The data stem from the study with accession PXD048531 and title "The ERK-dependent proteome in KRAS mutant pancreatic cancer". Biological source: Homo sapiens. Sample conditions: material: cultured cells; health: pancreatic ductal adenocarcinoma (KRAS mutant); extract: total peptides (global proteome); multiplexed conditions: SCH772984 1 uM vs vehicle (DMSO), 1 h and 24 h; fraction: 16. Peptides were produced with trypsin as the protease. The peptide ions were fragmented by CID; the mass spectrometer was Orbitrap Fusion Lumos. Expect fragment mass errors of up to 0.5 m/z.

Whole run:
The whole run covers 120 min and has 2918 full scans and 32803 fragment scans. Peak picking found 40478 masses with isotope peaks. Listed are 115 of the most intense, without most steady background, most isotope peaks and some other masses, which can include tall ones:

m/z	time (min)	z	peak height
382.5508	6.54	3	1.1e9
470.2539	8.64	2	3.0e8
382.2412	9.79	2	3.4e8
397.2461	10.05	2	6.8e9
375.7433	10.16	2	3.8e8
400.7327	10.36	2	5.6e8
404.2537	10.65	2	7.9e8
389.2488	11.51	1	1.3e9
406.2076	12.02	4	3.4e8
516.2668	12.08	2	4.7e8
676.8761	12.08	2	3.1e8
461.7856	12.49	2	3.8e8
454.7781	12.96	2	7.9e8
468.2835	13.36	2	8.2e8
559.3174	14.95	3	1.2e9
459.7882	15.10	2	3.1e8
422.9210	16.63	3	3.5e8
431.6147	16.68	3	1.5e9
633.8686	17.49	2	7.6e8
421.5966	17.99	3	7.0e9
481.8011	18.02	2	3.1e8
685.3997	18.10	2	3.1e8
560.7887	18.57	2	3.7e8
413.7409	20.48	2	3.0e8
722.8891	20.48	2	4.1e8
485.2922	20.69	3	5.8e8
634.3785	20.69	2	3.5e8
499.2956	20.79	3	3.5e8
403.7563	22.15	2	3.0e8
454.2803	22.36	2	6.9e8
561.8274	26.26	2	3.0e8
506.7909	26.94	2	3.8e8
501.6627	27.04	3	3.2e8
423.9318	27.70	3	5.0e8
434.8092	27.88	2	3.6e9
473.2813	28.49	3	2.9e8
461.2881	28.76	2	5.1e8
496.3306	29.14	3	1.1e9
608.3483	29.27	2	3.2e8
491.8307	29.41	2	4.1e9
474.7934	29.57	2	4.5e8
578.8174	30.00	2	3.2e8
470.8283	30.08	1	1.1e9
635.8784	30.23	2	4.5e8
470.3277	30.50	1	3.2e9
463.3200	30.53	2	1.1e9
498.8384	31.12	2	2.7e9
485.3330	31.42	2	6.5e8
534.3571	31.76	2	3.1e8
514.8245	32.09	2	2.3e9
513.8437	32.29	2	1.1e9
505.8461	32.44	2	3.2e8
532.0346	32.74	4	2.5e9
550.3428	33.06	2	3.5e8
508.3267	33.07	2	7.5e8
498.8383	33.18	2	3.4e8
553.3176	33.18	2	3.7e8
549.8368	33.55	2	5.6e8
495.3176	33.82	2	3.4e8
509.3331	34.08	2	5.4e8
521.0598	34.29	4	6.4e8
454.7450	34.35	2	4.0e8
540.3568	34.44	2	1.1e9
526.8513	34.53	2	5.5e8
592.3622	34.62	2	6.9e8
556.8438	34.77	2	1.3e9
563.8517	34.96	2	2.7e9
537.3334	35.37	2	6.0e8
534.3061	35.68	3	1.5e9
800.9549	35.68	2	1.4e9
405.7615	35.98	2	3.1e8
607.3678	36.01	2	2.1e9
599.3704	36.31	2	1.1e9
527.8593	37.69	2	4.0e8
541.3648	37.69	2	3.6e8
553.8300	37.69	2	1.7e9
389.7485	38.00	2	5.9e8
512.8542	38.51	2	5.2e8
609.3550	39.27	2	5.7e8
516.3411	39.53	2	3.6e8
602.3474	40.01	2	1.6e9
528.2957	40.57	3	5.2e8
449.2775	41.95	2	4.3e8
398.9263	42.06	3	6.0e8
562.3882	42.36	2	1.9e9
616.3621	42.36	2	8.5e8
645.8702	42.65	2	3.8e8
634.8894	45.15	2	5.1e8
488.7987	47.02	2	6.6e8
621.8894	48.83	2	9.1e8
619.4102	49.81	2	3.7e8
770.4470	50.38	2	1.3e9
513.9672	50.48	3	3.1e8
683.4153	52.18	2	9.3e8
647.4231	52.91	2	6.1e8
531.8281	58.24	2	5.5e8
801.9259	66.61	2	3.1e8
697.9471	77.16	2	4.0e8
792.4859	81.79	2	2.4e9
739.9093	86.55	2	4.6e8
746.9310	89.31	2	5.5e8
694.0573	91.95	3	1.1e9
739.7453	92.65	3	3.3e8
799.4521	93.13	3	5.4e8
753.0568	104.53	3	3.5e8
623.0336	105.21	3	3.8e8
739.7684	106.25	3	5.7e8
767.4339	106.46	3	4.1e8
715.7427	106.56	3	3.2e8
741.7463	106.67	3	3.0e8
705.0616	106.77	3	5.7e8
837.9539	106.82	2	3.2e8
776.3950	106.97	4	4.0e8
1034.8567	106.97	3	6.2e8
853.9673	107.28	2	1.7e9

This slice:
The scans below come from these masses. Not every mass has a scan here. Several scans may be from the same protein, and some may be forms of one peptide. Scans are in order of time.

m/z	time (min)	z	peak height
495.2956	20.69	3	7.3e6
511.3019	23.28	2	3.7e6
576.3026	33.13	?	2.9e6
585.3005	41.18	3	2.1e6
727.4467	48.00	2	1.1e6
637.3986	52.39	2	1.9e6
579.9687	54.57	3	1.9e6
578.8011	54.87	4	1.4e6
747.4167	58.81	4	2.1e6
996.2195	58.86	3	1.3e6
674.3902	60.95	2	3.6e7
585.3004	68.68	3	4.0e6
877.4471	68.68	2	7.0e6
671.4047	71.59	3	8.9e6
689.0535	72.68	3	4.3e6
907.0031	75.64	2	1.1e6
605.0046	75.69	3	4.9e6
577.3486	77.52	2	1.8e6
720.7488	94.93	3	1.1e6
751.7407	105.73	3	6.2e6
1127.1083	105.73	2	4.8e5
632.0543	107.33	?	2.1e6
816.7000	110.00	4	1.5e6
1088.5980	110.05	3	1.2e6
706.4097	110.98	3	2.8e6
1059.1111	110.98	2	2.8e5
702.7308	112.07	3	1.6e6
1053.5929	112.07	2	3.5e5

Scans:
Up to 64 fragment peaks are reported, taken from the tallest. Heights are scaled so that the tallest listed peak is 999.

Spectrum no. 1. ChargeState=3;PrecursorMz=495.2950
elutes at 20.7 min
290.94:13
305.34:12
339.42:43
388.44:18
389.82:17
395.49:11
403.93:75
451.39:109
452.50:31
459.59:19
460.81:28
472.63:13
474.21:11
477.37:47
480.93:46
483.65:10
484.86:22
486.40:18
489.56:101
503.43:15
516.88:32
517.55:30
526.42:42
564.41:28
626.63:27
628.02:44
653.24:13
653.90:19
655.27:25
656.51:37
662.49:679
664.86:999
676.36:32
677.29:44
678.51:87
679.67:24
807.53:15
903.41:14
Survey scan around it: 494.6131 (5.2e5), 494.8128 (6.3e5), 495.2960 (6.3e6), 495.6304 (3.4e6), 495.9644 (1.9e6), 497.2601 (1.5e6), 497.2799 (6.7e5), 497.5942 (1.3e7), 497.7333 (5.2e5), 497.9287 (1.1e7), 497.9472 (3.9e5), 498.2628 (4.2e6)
Interpretation: [+304.2071]-TRDENIK[+304.2071]
Est. probability: 0.85
Close rivals: none of these 0.15
Marked peaks: b3^2 = 339.42; b4^2 = 403.93; y1 = 451.39; y1 M+1 = 452.50; b5^2 = 460.81; precursor-H2O^3 = 489.56; b6^2 = 517.55; y2 = 564.41; b3 = 677.29; y3 = 678.51; y3 M+1 = 679.67; y4 = 807.53

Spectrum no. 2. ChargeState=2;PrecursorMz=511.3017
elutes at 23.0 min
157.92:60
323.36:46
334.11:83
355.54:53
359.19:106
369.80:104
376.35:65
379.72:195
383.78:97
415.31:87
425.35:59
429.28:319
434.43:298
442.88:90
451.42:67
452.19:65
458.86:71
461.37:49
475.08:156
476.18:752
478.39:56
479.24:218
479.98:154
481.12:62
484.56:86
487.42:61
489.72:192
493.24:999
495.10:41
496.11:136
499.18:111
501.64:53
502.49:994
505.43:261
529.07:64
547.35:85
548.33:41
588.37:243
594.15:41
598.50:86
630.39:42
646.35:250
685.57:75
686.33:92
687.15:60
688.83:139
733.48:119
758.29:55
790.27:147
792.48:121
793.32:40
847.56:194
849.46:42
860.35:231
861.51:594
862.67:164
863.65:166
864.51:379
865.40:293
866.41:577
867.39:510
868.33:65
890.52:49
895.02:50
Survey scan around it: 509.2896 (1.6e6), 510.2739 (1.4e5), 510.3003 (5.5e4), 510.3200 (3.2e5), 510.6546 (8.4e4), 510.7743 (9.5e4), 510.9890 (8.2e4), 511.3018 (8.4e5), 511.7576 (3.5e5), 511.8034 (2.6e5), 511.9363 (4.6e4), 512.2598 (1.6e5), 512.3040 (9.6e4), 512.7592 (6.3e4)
Interpretation: [+304.2071]-ELVSGGR
Est. probability: 0.95
Marked peaks: y4-NH3 = 359.19; y4 = 376.35; b1 = 434.43; y5 = 475.08; precursor-H2O^2 = 502.49; b2 = 547.35; b2 M+1 = 548.33; y6 = 588.37; b3 = 646.35; b4 = 733.48; b5 = 790.27; b6 = 847.56

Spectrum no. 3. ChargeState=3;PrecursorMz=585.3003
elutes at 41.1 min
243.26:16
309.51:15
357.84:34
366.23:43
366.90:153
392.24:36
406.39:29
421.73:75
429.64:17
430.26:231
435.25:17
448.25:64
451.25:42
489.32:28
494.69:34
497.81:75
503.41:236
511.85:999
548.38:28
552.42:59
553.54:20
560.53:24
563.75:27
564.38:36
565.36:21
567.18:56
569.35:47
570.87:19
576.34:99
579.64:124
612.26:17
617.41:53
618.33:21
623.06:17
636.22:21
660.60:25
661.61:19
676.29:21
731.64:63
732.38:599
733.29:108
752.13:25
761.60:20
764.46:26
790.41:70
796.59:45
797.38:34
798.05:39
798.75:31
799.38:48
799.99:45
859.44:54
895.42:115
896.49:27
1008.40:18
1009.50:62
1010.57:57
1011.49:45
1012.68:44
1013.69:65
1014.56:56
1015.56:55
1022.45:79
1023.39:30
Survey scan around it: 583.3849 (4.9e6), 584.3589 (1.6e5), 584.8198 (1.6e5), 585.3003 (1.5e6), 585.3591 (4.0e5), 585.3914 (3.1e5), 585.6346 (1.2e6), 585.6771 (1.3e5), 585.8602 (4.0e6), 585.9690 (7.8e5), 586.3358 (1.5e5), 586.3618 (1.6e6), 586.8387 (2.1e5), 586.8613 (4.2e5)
Interpretation: [+304.2071]-SPQNQYPAELM[+15.9949]R
Est. probability: 0.99
Marked peaks: y6^2 = 366.90; b1 = 392.24; b5^2 = 430.26; y3 = 435.25; y7^2 = 448.25; b2 = 489.32; b6^2 = 511.85; y4 = 564.38; y9^2 = 569.35; precursor-H2O^3 = 579.64; b3 = 617.41; y6 = 732.38; y6 M+1 = 733.29; b11^2 = 790.41; b5 = 859.44; y7 = 895.42; y7 M+1 = 896.49; b6 = 1022.45

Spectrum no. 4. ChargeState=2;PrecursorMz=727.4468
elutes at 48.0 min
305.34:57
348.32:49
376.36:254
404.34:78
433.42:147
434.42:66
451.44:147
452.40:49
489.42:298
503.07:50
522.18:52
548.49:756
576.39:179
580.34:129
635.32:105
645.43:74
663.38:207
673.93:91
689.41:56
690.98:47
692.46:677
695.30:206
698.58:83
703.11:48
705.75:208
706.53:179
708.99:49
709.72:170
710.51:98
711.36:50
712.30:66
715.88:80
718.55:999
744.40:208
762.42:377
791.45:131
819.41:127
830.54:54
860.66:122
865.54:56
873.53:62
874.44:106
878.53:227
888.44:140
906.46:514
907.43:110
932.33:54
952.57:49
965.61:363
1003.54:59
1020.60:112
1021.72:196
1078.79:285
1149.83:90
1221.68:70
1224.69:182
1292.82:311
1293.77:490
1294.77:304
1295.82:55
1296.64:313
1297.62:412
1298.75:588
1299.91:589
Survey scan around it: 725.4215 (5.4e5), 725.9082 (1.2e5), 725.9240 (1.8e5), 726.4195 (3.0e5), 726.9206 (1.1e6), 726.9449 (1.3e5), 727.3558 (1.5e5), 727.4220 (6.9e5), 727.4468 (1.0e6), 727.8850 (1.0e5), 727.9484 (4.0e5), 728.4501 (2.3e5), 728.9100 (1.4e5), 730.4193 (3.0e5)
Interpretation: [+304.2071]-ALSSVGSPK[+304.2071]
Est. probability: 0.99
Marked peaks: a1 = 348.32; b1 = 376.36; y1-H2O = 433.42; y1 = 451.44; y1 M+1 = 452.40; b2 = 489.42; y2 or a3 = 548.49; b3 = 576.39; y3 = 635.32; b4-H2O = 645.43; b4 = 663.38; y4 = 692.46; precursor-H2O^2 = 718.55; b5-H2O = 744.40; b5 = 762.42; y5 = 791.45; b6 = 819.41; y6 = 878.53; b7-H2O = 888.44; b7 = 906.46; b7 M+1 = 907.43; y7 = 965.61; b8 = 1003.54; y8 = 1078.79

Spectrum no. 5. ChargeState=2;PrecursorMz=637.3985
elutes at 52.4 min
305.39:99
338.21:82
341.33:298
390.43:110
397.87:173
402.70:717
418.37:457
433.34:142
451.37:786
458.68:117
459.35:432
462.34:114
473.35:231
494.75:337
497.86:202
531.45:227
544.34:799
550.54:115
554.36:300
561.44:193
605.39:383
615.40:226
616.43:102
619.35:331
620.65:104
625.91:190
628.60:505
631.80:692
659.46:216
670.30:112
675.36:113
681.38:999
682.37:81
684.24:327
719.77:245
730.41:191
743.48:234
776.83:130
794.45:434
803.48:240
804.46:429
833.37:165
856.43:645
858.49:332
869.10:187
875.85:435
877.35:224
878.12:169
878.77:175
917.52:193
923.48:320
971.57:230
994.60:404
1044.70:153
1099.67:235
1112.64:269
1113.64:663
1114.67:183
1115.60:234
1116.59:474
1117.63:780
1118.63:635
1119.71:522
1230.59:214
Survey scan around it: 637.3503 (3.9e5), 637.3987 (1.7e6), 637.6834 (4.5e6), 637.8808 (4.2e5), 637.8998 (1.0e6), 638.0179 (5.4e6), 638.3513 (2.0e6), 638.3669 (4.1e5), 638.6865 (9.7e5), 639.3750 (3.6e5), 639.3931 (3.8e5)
Interpretation: [+304.2071]-LLQAQIQR
Est. probability: 0.99
Marked peaks: a1 = 390.43; b1 = 418.37; b2 = 531.45; y4 = 544.34; y5 = 615.40; y5 M+1 = 616.43; precursor-H2O^2 = 628.60; b3 = 659.46; b4 = 730.41; y6 = 743.48; y7 = 856.43; b5 = 858.49; b6 = 971.57; b7 = 1099.67

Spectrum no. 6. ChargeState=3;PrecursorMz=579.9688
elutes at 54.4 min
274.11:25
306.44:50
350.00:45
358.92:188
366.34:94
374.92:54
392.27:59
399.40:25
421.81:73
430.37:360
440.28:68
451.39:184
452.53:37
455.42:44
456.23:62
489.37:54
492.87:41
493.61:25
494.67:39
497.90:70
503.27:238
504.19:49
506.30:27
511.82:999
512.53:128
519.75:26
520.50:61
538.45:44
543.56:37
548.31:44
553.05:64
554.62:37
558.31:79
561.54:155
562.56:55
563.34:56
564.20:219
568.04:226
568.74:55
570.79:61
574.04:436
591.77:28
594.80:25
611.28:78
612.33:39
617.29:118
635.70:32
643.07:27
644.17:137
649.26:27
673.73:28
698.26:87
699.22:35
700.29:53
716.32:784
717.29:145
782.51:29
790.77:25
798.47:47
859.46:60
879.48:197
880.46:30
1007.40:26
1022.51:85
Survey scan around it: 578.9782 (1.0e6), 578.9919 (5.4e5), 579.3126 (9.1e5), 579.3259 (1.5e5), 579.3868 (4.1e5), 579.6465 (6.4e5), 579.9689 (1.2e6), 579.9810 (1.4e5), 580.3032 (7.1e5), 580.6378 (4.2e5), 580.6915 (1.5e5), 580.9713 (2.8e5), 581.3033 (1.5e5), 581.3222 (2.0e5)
Relative to scan 3, the neutral mass is about 15.99 Da lighter. Shared peaks include that scan's b1, b2, b3, b5, b5^2, b6 and b6^2. Moved by the same mass, divided by the ion's charge: scan 3's y4 to 548.31, y6 to 716.32, y6^2 to 358.92, y7 to 879.48, y7^2 to 440.28.
Interpretation: [+304.2071]-SPQNQYPAELMR
Est. probability: 0.99
Marked peaks: y6^2 = 358.92; b4^2 = 366.34; b1 = 392.27; b5^2 = 430.37; y7^2 = 440.28; b2 = 489.37; b6^2 = 511.82; y4 = 548.31; y9^2 = 561.54; precursor-H2O^3 = 574.04; b3 = 617.29; y6-H2O = 698.26; y6-H2O M+1 = 699.22; y6 = 716.32; y6 M+1 = 717.29; b5 = 859.46; y7 = 879.48; y7 M+1 = 880.46; y8 = 1007.40; b6 = 1022.51

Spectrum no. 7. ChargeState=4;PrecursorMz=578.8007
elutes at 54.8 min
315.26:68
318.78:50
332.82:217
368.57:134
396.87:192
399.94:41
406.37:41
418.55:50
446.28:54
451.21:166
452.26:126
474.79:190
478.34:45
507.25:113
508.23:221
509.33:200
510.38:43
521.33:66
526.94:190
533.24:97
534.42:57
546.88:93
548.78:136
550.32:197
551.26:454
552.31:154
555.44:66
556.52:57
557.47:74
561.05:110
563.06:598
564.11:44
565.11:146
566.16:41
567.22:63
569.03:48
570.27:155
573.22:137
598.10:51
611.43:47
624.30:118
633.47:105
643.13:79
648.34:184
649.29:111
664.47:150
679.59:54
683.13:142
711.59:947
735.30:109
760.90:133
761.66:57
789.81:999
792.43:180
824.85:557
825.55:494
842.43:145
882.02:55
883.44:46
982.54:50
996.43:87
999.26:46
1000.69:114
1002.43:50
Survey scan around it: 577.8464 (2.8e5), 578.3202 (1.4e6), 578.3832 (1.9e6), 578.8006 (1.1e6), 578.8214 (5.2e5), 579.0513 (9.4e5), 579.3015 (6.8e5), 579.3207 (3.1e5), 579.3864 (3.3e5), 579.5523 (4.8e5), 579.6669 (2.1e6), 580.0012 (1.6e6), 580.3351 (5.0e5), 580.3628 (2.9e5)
Interpretation: [+304.2071]-M[+15.9949]VLAGVGVEHEHLVDC[+57.0215]AR
Est. probability: 0.99
Marked peaks: y12^3 or b7^2 = 474.79; y4 = 521.33; b2-H2O = 533.24; b2 = 551.26; b2 M+1 = 552.31; b13^3 = 565.11; y9^2 = 569.03; y10^2 = 633.47; b10-H2O^2 = 648.34; b3 = 664.47; y11^2 = 683.13; y12^2 = 711.59; b4 = 735.30; y13^2 = 760.90; y14^2 = 789.81; b5 = 792.43; y15^2 = 824.85

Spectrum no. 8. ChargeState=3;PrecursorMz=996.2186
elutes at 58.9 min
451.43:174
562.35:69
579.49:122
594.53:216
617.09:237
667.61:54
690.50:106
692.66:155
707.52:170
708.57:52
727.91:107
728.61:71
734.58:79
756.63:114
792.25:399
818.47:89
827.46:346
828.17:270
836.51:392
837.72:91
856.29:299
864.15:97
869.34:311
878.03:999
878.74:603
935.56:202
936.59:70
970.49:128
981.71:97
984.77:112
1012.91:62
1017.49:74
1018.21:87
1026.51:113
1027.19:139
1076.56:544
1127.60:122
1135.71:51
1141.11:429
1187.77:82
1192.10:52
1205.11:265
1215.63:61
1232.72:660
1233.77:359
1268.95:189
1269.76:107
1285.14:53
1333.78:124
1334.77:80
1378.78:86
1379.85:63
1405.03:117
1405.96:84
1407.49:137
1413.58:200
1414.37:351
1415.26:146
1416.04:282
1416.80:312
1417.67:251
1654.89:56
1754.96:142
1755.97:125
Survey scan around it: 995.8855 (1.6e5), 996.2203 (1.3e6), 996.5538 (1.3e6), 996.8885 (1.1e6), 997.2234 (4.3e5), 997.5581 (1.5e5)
Interpretation: [+304.2071]-NSVERPAEPVAGAATPSLVEQQK[+304.2071]
Est. probability: 0.99
Marked peaks: y1 = 451.43; y2-NH3 = 562.35; y2 = 579.49; b8^2 = 594.53; y8^2 = 617.09; y9^2 = 667.61; y3-NH3 = 690.50; b10^2 = 692.66; y3 = 707.52; y3 M+1 = 708.57; b11^2 = 727.91; b4 = 734.58; b12^2 = 756.63; b13^2 = 792.25; y4-H2O or b14-H2O^2 = 818.47; b14^2 = 827.46; y4 = 836.51; b15^2 = 878.03; y5 = 935.56; y5 M+1 = 936.59; b17^2 or b6-NH3 = 970.49; b18-H2O^2 = 1017.49; b18^2 = 1026.51; b19^2 = 1076.56; y19^2 = 1127.60; y7 = 1135.71; b20^2 = 1141.11; b8 = 1187.77; y20^2 = 1192.10; b21^2 = 1205.11; y8-NH3 = 1215.63; y8 = 1232.72; y8 M+1 = 1233.77; b22^2 = 1268.95; y22^2 = 1285.14; y9 = 1333.78; y9 M+1 = 1334.77; b15 = 1754.96; b15 M+1 = 1755.97

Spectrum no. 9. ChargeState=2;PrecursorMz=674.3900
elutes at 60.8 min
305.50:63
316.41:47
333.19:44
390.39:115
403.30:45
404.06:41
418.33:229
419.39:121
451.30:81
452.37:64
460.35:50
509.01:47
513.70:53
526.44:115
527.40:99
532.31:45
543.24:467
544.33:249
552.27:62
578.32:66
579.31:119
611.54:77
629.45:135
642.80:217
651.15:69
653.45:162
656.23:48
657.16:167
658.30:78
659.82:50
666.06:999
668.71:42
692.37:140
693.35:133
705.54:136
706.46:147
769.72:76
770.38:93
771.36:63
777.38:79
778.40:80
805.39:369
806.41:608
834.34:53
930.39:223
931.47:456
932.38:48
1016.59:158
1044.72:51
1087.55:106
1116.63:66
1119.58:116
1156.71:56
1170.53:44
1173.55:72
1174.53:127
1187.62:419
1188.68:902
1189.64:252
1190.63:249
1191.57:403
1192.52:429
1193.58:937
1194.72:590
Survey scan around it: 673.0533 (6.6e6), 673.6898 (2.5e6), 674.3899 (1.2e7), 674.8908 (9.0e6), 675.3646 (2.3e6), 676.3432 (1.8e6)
Interpretation: [+304.2071]-LC[+57.0215]NIPLASR
Est. probability: 0.99
Marked peaks: y3 = 333.19; a1 = 390.39; b1 = 418.33; y5 = 543.24; b2 = 578.32; y6 = 656.23; b3 = 692.37; y7 = 770.38; a4 = 777.38; b4 = 805.39; y8 = 930.39; b8-NH3 = 1156.71; b8 = 1173.55

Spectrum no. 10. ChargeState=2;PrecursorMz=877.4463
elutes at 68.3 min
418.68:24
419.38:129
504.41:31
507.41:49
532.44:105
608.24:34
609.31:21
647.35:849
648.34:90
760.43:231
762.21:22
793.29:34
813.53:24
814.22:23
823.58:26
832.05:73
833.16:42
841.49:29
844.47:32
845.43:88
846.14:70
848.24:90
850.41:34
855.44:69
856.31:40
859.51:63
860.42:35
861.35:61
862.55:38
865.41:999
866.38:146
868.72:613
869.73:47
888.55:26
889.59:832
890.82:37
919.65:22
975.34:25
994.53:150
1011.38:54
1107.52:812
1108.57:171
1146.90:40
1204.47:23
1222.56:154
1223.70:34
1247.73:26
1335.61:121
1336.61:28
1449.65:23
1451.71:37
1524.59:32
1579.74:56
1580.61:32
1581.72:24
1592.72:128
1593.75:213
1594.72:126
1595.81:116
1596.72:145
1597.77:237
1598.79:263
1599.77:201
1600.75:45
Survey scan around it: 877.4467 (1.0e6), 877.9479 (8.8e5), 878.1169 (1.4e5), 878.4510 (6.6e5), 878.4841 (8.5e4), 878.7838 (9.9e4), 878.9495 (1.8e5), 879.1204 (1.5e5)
Interpretation: [+304.2071]-NLDLEPC[+57.0215]TGFQR
Est. probability: 0.99
Marked peaks: b1 = 419.38; a2 = 504.41; y4 = 507.41; b2 = 532.44; y5 = 608.24; b3 = 647.35; b3 M+1 = 648.34; b4 = 760.43; y7 = 865.41; y7 M+1 = 866.38; precursor-H2O^2 = 868.72; b5 = 889.59; y8 = 994.53; y9 = 1107.52; y9 M+1 = 1108.57; y10-H2O = 1204.47; y10 = 1222.56; y10 M+1 = 1223.70; b8 = 1247.73; y11 = 1335.61; y11 M+1 = 1336.61; b10 = 1451.71; b11 = 1579.74; b11 M+1 = 1580.61

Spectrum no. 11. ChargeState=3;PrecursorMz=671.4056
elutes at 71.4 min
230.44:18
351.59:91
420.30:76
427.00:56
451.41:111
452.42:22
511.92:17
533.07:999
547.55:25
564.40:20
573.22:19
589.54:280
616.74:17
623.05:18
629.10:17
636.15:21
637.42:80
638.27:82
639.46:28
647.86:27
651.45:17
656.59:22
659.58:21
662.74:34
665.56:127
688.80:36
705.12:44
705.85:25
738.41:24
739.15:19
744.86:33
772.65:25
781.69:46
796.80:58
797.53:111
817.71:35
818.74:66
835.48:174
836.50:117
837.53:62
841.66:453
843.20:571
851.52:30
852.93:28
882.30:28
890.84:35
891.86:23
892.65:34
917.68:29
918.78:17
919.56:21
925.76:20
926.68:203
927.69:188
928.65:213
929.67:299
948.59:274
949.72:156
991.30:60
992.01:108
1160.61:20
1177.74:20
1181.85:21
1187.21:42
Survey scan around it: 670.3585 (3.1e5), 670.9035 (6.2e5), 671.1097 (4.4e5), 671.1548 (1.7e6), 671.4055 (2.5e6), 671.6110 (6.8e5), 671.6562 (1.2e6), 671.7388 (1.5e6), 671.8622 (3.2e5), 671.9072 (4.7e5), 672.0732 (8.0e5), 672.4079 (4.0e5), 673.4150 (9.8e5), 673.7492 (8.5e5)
Interpretation: [+304.2071]-DK[+304.2071]PDLPTWK[+304.2071]
Est. probability: 0.99
Marked peaks: b1 = 420.30; b2^2 = 427.00; y1 = 451.41; y1 M+1 = 452.42; b4^2 = 533.07; b5^2 = 589.54; y2 = 637.42; b6^2 = 638.27; precursor-H2O^3 = 665.56; y3 = 738.41; b8^2 = 781.69; y4 = 835.48; y4 M+1 = 836.50; y5 = 948.59; y7 = 1160.61; b5 = 1177.74

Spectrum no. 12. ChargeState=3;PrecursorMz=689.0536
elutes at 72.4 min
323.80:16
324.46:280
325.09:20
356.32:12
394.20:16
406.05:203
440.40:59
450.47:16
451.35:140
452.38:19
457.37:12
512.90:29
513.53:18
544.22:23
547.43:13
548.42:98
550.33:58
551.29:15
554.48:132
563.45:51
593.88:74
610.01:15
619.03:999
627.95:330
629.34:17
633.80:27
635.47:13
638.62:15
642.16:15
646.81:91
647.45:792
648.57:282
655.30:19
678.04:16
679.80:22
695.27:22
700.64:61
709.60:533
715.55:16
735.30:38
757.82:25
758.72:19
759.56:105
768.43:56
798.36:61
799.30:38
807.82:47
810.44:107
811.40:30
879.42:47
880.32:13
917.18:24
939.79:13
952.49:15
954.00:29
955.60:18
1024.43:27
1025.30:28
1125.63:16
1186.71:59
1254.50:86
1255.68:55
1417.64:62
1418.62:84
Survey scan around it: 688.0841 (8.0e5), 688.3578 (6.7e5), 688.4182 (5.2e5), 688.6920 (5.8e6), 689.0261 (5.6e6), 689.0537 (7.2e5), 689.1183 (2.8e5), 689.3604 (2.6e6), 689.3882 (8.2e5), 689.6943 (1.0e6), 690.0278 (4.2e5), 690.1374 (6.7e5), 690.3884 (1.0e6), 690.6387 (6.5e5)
Interpretation: [+304.2071]-LQPEEADVPAYPK[+304.2071]
Est. probability: 0.65
Close rivals: none of these 0.35
Marked peaks: y5^2 = 440.40; y1 = 451.35; y1 M+1 = 452.38; y2 = 548.42; b8^2 = 593.88; y9^2 = 647.45; b11^2 = 759.56; y5 = 879.42; y5 M+1 = 880.32; b8 = 1186.71

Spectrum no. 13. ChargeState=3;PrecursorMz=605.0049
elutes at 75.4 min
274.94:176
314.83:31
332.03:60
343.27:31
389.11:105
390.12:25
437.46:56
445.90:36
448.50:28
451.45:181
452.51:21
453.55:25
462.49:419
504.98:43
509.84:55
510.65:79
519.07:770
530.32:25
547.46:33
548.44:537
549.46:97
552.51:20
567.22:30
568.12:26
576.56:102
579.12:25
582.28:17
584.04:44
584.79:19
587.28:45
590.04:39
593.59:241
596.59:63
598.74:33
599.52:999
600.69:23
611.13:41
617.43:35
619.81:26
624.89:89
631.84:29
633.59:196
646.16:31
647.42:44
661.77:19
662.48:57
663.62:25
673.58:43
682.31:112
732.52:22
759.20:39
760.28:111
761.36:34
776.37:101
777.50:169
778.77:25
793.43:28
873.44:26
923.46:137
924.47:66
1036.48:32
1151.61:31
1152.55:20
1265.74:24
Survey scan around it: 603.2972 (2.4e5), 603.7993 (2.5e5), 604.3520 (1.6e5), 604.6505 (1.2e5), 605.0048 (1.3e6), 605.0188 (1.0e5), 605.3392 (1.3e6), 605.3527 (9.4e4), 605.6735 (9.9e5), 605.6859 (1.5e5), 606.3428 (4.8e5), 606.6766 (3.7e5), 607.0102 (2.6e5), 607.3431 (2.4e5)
Interpretation: [+304.2071]-DVQEFIDNPK[+304.2071]
Est. probability: 0.99
Marked peaks: y2^2 = 274.94; b4^2 or y4^2 = 389.11; y5^2 = 445.90; y1 = 451.45; y1 M+1 = 452.51; b5^2 = 462.49; b6^2 = 519.07; y2 = 548.44; y2 M+1 = 549.46; b7^2 = 576.56; y7^2 = 584.04; b8^2 = 633.59; b3 = 647.42; y3 = 662.48; y3 M+1 = 663.62; b9^2 = 682.31; b4 = 776.37; y4 = 777.50; b5 = 923.46; b5 M+1 = 924.47; b6 = 1036.48; b7 = 1151.61; b7 M+1 = 1152.55; b8 = 1265.74

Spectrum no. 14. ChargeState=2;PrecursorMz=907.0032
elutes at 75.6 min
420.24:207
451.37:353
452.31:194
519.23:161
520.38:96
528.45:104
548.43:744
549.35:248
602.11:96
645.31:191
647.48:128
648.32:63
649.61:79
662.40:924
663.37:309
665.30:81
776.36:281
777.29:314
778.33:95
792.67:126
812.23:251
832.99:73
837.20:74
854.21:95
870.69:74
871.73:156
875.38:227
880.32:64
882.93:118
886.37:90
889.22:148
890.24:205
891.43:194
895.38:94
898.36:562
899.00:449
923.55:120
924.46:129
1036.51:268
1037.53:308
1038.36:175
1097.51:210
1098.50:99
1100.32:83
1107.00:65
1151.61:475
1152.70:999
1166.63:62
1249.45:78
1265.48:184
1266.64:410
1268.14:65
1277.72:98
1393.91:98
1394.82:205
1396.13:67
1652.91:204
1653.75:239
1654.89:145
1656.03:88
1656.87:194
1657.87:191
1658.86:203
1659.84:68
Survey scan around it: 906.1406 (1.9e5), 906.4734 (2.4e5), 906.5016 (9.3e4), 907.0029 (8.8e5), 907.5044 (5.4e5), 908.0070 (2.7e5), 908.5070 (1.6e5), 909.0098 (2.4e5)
The same neutral mass as scan 13, in a different charge state and at about the same time. Shared peaks include scan 13's b5, b6, b7, b8, y1, y2, y3 and y4.
Interpretation: [+304.2071]-DVQEFIDNPK[+304.2071]
Est. probability: 0.99
Marked peaks: b1 = 420.24; y1 = 451.37; b2 or y6^2 = 519.23; y2 = 548.43; y2 M+1 = 549.35; y3-NH3 = 645.31; b3 = 647.48; b3 M+1 = 648.32; y3 = 662.40; y3 M+1 = 663.37; b4 = 776.36; y4 = 777.29; y4 M+1 = 778.33; precursor-H2O^2 = 898.36; b5 = 923.55; b6 = 1036.51; y6 = 1037.53; y6 M+1 = 1038.36; b7 = 1151.61; y7 = 1166.63; b8 = 1265.48; y8-NH3 = 1277.72

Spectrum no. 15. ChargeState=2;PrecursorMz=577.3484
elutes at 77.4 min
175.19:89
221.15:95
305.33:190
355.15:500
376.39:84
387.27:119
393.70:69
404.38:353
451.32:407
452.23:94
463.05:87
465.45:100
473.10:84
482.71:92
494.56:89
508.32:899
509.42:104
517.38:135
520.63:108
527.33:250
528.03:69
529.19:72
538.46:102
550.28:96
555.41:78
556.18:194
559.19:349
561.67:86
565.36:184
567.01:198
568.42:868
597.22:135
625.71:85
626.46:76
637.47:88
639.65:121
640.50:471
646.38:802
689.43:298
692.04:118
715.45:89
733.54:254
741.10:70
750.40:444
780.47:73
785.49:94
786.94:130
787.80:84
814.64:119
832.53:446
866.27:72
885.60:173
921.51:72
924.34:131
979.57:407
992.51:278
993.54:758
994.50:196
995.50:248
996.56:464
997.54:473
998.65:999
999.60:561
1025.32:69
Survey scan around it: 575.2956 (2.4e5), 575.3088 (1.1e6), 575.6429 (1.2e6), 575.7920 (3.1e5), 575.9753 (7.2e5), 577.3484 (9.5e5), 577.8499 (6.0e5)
Interpretation: [+304.2071]-VLESVFR
Est. probability: 0.98
Marked peaks: y1 = 175.19; a1 = 376.39; b1 = 404.38; y4 = 508.32; y4 M+1 = 509.42; b2 = 517.38; precursor-H2O^2 = 568.42; y5 = 637.47; b3 = 646.38; b4-H2O = 715.45; b4 = 733.54; y6 = 750.40; b5 = 832.53; b6 = 979.57

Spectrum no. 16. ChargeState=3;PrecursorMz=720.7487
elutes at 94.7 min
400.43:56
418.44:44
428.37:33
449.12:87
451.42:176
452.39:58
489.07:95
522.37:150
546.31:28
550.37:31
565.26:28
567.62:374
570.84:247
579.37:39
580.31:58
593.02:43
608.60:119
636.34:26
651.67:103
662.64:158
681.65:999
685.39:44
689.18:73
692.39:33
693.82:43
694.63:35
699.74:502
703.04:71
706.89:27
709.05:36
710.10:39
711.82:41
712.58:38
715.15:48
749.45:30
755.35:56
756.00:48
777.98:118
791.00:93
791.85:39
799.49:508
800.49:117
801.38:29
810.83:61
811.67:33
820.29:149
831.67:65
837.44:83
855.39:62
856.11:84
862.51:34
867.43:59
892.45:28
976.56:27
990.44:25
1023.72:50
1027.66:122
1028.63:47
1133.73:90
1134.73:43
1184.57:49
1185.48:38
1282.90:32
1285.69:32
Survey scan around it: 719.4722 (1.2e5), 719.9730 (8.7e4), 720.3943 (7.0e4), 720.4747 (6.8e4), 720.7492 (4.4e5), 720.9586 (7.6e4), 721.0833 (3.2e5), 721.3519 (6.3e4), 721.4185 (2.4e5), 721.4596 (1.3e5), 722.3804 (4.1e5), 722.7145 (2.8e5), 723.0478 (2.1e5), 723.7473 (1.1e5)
Interpretation: no reliable match

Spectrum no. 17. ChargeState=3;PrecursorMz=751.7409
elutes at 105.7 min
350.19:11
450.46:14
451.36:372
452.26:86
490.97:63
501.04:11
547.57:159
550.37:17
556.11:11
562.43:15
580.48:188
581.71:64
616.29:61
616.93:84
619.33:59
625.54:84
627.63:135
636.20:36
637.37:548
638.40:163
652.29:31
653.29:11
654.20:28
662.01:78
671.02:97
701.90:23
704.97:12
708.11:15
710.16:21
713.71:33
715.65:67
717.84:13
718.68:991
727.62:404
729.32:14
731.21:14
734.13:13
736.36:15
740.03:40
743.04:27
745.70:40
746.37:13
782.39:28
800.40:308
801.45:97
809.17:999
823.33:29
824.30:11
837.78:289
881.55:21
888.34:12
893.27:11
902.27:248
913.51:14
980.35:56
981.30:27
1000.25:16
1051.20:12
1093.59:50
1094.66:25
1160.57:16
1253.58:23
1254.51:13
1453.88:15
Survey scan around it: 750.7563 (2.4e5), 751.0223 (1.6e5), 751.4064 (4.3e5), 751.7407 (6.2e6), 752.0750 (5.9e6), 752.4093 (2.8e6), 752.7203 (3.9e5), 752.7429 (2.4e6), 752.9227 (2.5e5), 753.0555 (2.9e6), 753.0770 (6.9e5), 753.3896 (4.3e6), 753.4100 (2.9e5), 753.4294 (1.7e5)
Interpretation: [+304.2071]-FSDVQVLC[+57.0215]SLYGEK[+304.2071]
Est. probability: 0.99
Marked peaks: y1 = 451.36; b7^2 = 547.57; y2 = 580.48; y3-H2O = 619.33; b8^2 = 627.63; y3 = 637.37; y3 M+1 = 638.40; b3 = 654.20; b9-H2O^2 = 662.01; b9^2 = 671.02; b10-H2O^2 = 718.68; b10^2 = 727.62; precursor-H2O^3 = 745.70; y4-H2O = 782.39; y4 = 800.40; y4 M+1 = 801.45; b11^2 = 809.17; b12^2 = 837.78; b5 = 881.55; b13^2 = 902.27; b7 = 1093.59; b7 M+1 = 1094.66; y7 = 1160.57; b8 = 1253.58; b8 M+1 = 1254.51

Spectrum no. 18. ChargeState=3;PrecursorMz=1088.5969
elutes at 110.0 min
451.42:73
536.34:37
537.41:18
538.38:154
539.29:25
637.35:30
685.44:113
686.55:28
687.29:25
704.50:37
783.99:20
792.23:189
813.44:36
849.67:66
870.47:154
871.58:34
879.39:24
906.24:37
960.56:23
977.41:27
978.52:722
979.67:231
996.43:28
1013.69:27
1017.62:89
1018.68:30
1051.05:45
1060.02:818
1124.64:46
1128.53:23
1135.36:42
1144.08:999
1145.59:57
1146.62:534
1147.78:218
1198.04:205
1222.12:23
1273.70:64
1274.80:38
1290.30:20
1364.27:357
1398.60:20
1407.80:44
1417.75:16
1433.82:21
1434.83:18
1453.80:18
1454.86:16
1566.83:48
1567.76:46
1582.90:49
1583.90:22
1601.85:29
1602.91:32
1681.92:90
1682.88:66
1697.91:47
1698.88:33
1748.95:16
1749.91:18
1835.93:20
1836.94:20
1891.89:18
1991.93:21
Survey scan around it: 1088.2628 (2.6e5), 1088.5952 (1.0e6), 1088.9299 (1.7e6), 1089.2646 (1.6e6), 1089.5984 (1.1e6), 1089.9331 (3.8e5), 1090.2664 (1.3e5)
Interpretation: [+304.2071]-TTAEDGVPAPPLLDPIVQQFGQFSK[+304.2071]
Est. probability: 0.99
Marked peaks: y1 = 451.42; y2 = 538.38; y2 M+1 = 539.29; y8^2 = 637.35; y3 = 685.44; y3 M+1 = 686.55; y11^2 = 792.23; y4 = 813.44; y12^2 = 849.67; y5 = 870.47; y5 M+1 = 871.58; b6 = 879.39; y13^2 = 906.24; b7-H2O = 960.56; b7 = 978.52; b7 M+1 = 979.67; y6 = 1017.62; y6 M+1 = 1018.68; b18^2 or y16^2 = 1060.02; y18^2 = 1144.08; y7 = 1145.59; b9 = 1146.62; b9 M+1 = 1147.78; b20^2 = 1198.04; y8 = 1273.70; y8 M+1 = 1274.80; b22^2 = 1290.30; b12 = 1453.80; b12 M+1 = 1454.86; b13 = 1566.83; b13 M+1 = 1567.76; y11 = 1582.90; y11 M+1 = 1583.90; b14 = 1681.92; b14 M+1 = 1682.88; y12 = 1697.91; y12 M+1 = 1698.88

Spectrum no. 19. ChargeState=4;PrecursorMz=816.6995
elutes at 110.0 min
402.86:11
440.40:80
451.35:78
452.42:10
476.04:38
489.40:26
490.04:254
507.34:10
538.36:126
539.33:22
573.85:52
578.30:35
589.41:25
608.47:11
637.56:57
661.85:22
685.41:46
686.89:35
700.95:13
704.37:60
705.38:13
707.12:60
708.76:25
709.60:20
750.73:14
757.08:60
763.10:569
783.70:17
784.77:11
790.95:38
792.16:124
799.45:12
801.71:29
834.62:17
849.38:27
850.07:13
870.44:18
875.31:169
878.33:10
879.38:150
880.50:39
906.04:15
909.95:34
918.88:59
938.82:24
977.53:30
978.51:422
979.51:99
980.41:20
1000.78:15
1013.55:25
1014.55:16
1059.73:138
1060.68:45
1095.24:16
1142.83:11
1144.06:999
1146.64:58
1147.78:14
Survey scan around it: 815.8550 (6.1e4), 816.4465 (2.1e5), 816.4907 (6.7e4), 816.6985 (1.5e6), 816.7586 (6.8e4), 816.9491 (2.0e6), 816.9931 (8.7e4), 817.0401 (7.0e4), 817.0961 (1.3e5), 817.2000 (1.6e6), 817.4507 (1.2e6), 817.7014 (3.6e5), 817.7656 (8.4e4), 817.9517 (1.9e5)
Same neutral mass as scan 18, in a different charge state and at about the same time. The peaks in common include that scan's b7, b9, y1, y2, y3, y11^2, y12^2 and y18^2.
Interpretation: [+304.2071]-TTAEDGVPAPPLLDPIVQQFGQFSK[+304.2071]
Est. probability: 0.99
Marked peaks: b6^2 = 440.40; y1 = 451.35; y1 M+1 = 452.42; b7^2 = 490.04; y2 = 538.36; y2 M+1 = 539.33; b3 = 578.30; y3 = 685.41; y9^2 = 686.89; y11^2 = 792.16; y12^2 = 849.38; b6 = 879.38; b6 M+1 = 880.50; b7 = 978.51; b7 M+1 = 979.51; y16^2 = 1059.73; y18^2 = 1144.06; b9 = 1146.64; b9 M+1 = 1147.78

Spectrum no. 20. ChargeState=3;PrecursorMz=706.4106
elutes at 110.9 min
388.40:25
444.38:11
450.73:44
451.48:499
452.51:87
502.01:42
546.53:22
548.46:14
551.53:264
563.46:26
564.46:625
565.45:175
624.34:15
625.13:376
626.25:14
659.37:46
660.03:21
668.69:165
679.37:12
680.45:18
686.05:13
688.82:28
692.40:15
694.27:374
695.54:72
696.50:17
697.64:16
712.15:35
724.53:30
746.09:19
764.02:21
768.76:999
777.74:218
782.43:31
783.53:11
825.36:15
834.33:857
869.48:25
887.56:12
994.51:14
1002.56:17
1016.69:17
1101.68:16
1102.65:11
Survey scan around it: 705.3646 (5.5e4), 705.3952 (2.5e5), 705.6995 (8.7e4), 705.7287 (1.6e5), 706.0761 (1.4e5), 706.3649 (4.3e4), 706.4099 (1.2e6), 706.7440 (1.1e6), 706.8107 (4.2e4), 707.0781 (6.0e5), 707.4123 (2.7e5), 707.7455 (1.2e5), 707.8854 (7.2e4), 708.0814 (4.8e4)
Interpretation: [+304.2071]-STAPLLDVFSSMLK[+304.2071]
Est. probability: 0.99
Marked peaks: y1 = 451.48; y1 M+1 = 452.51; b7^2 = 502.01; b8^2 = 551.53; y2 or b3 = 564.46; b9^2 = 625.13; b10-H2O^2 = 659.37; b10^2 = 668.69; y3 = 695.54; y3 M+1 = 696.50; b11^2 = 712.15; b12-H2O^2 or y11-H2O^2 = 768.76; y11^2 or b12^2 = 777.74; y4 = 782.43; y4 M+1 = 783.53; b13^2 = 834.33; y5 = 869.48

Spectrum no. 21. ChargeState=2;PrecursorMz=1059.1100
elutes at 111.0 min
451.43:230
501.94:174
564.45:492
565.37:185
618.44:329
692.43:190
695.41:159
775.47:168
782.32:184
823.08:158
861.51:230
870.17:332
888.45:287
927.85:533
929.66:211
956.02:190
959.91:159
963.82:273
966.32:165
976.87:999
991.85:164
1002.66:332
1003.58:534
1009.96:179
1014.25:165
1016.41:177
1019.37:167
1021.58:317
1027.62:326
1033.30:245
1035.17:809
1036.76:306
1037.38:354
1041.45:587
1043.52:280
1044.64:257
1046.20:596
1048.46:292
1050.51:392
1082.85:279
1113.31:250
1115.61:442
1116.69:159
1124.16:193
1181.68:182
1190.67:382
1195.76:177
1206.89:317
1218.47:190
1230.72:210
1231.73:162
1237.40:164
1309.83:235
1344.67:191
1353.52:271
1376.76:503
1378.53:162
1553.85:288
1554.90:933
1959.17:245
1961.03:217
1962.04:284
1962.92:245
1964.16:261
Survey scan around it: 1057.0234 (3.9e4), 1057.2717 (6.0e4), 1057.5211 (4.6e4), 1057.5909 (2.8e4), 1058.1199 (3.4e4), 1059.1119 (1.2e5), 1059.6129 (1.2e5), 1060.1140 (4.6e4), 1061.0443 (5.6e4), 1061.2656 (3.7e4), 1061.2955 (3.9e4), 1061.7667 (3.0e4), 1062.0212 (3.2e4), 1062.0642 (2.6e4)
The same neutral mass as scan 20, in a different charge state and at about the same time. The peaks in common include that scan's y1, y3 and y4.
Interpretation: [+304.2071]-STAPLLDVFSSMLK[+304.2071]
Est. probability: 0.90
Marked peaks: y1 = 451.43; y2 or b3 = 564.45; y3 = 695.41; y4 = 782.32; b7 = 1002.66; y6 = 1016.41; precursor-H2O^2 = 1050.51; y7 = 1115.61; y7 M+1 = 1116.69; y8 = 1230.72; y8 M+1 = 1231.73; y11 or b12 = 1553.85

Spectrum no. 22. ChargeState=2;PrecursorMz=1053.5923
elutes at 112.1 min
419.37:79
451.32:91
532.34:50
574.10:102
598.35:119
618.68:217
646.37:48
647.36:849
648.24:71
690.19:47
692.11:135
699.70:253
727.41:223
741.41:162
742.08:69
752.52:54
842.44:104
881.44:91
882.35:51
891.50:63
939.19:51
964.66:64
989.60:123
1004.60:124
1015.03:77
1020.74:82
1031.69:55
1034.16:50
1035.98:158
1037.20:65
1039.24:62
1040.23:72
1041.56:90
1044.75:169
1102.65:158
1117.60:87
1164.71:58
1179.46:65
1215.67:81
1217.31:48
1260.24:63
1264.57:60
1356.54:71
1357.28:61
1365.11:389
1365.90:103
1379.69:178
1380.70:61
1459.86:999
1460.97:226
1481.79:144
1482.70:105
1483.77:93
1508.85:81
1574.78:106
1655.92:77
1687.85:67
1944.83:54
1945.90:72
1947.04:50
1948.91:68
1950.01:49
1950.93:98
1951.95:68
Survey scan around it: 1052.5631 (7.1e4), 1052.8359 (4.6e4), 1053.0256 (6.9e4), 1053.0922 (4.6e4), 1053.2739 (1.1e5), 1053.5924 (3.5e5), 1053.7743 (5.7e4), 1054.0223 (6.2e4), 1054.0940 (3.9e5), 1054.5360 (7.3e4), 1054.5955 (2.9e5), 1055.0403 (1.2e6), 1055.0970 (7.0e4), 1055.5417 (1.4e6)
Interpretation: [+304.2071]-NLDPFLLFDEFK[+304.2071]
Est. probability: 0.99
Marked peaks: b1 = 419.37; y1 = 451.32; b2 = 532.34; y2 = 598.35; b3 = 647.36; b3 M+1 = 648.24; y3 or b4-NH3 = 727.41; y4 = 842.44; b5 = 891.50; y5 = 989.60; b6 = 1004.60; precursor-H2O^2 = 1044.75; y6 = 1102.65; b7 = 1117.60; y7 = 1215.67; b8 = 1264.57; b9 = 1379.69; b9 M+1 = 1380.70; y9 = 1459.86; y9 M+1 = 1460.97; b10 = 1508.85; y10 = 1574.78; b11 = 1655.92; y11 = 1687.85

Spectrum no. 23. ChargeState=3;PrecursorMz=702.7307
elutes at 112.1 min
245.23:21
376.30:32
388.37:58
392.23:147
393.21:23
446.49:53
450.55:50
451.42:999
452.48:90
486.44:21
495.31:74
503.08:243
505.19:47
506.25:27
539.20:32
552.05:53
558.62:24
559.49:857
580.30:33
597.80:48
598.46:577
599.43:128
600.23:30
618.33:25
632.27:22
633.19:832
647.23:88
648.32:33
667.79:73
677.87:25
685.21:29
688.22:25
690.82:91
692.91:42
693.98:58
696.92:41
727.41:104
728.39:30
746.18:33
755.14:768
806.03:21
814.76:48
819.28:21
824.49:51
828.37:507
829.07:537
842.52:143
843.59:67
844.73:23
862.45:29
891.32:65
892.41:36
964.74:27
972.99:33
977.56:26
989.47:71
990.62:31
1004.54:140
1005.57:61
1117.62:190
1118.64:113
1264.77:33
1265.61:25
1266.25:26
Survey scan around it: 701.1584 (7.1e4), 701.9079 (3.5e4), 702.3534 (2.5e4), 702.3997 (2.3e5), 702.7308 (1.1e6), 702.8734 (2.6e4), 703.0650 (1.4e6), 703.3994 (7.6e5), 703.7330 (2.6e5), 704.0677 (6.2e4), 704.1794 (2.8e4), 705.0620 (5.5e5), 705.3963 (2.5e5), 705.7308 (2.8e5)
Same neutral mass as scan 22, in a different charge state and at about the same time. Shared peaks include scan 22's b5, b6, b7, b8, y1, y2, y4 and y5.
Interpretation: [+304.2071]-NLDPFLLFDEFK[+304.2071]
Est. probability: 0.99
Marked peaks: y1 = 451.42; y1 M+1 = 452.48; b6^2 = 503.08; y6^2 = 552.05; b7^2 = 559.49; y2-H2O = 580.30; y2 = 598.46; y2 M+1 = 599.43; b8^2 = 633.19; b3 = 647.23; b3 M+1 = 648.32; b9^2 = 690.82; y3 = 727.41; y3 M+1 = 728.39; b10^2 = 755.14; y4-H2O = 824.49; b11^2 = 828.37; y4 = 842.52; y4 M+1 = 843.59; b5 = 891.32; b5 M+1 = 892.41; y5 = 989.47; y5 M+1 = 990.62; b6 = 1004.54; b6 M+1 = 1005.57; b7 = 1117.62; b7 M+1 = 1118.64; b8 = 1264.77; b8 M+1 = 1265.61

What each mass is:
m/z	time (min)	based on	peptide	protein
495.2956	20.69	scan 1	[+304.2071]-TRDENIK[+304.2071]	CD109
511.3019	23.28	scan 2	[+304.2071]-ELVSGGR	MCM7
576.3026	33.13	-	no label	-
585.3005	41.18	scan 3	[+304.2071]-SPQNQYPAELM[+15.9949]R	MCM7
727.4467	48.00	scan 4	[+304.2071]-ALSSVGSPK[+304.2071]	CD109
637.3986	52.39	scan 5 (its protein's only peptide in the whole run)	[+304.2071]-LLQAQIQR	STIL (rests on one peptide)
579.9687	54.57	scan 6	[+304.2071]-SPQNQYPAELMR	MCM7
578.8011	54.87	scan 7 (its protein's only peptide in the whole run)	[+304.2071]-M[+15.9949]VLAGVGVEHEHLVDC[+57.0215]AR	PMPCA (rests on one peptide)
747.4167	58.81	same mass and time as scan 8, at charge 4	[+304.2071]-NSVERPAEPVAGAATPSLVEQQK[+304.2071]	DIDO1
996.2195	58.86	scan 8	[+304.2071]-NSVERPAEPVAGAATPSLVEQQK[+304.2071]	DIDO1
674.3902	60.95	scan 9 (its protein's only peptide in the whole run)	[+304.2071]-LC[+57.0215]NIPLASR	ZFPL1 (rests on one peptide)
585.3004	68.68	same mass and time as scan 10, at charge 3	[+304.2071]-NLDLEPC[+57.0215]TGFQR	PARN
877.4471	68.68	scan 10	[+304.2071]-NLDLEPC[+57.0215]TGFQR	PARN
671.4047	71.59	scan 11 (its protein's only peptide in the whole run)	[+304.2071]-DK[+304.2071]PDLPTWK[+304.2071]	IRF3 (rests on one peptide)
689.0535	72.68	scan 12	[+304.2071]-LQPEEADVPAYPK[+304.2071] (uncertain)	DIDO1, if the peptide is right
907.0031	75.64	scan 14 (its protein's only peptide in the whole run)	[+304.2071]-DVQEFIDNPK[+304.2071]	BCS1L (rests on one peptide)
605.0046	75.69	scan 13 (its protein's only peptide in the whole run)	[+304.2071]-DVQEFIDNPK[+304.2071]	BCS1L (rests on one peptide)
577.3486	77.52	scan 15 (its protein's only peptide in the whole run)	[+304.2071]-VLESVFR	PCGF6 (rests on one peptide)
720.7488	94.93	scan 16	no label	-
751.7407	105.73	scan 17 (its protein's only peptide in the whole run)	[+304.2071]-FSDVQVLC[+57.0215]SLYGEK[+304.2071]	EVPL (rests on one peptide)
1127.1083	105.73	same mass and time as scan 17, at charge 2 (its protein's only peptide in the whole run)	[+304.2071]-FSDVQVLC[+57.0215]SLYGEK[+304.2071]	EVPL (rests on one peptide)
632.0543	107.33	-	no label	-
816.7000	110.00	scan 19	[+304.2071]-TTAEDGVPAPPLLDPIVQQFGQFSK[+304.2071]	DIDO1
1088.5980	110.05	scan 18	[+304.2071]-TTAEDGVPAPPLLDPIVQQFGQFSK[+304.2071]	DIDO1
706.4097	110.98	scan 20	[+304.2071]-STAPLLDVFSSMLK[+304.2071]	DIDO1
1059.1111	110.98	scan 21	[+304.2071]-STAPLLDVFSSMLK[+304.2071]	DIDO1
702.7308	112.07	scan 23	[+304.2071]-NLDPFLLFDEFK[+304.2071]	PIR
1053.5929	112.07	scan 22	[+304.2071]-NLDPFLLFDEFK[+304.2071]	PIR

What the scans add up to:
- Scans 1 and 4: 2 peptides of CD109 antigen (CD109, Q6YHK3). These scans cover residues 472-478 and 1095-1103 of its 1445 residues.
- Scans 2, 3 and 6: 2 peptides of DNA replication licensing factor MCM7 (MCM7, P33993). These scans cover residues 121-132 and 667-673 of its 719 residues.
- Scans 8, 18, 19, 20 and 21: 3 peptides of Death-inducer obliterator 1 (DIDO1, Q9BTC0). These scans cover residues 825-838, 1348-1372 and 1455-1477 of its 2240 residues. Scan 12 may belong here too.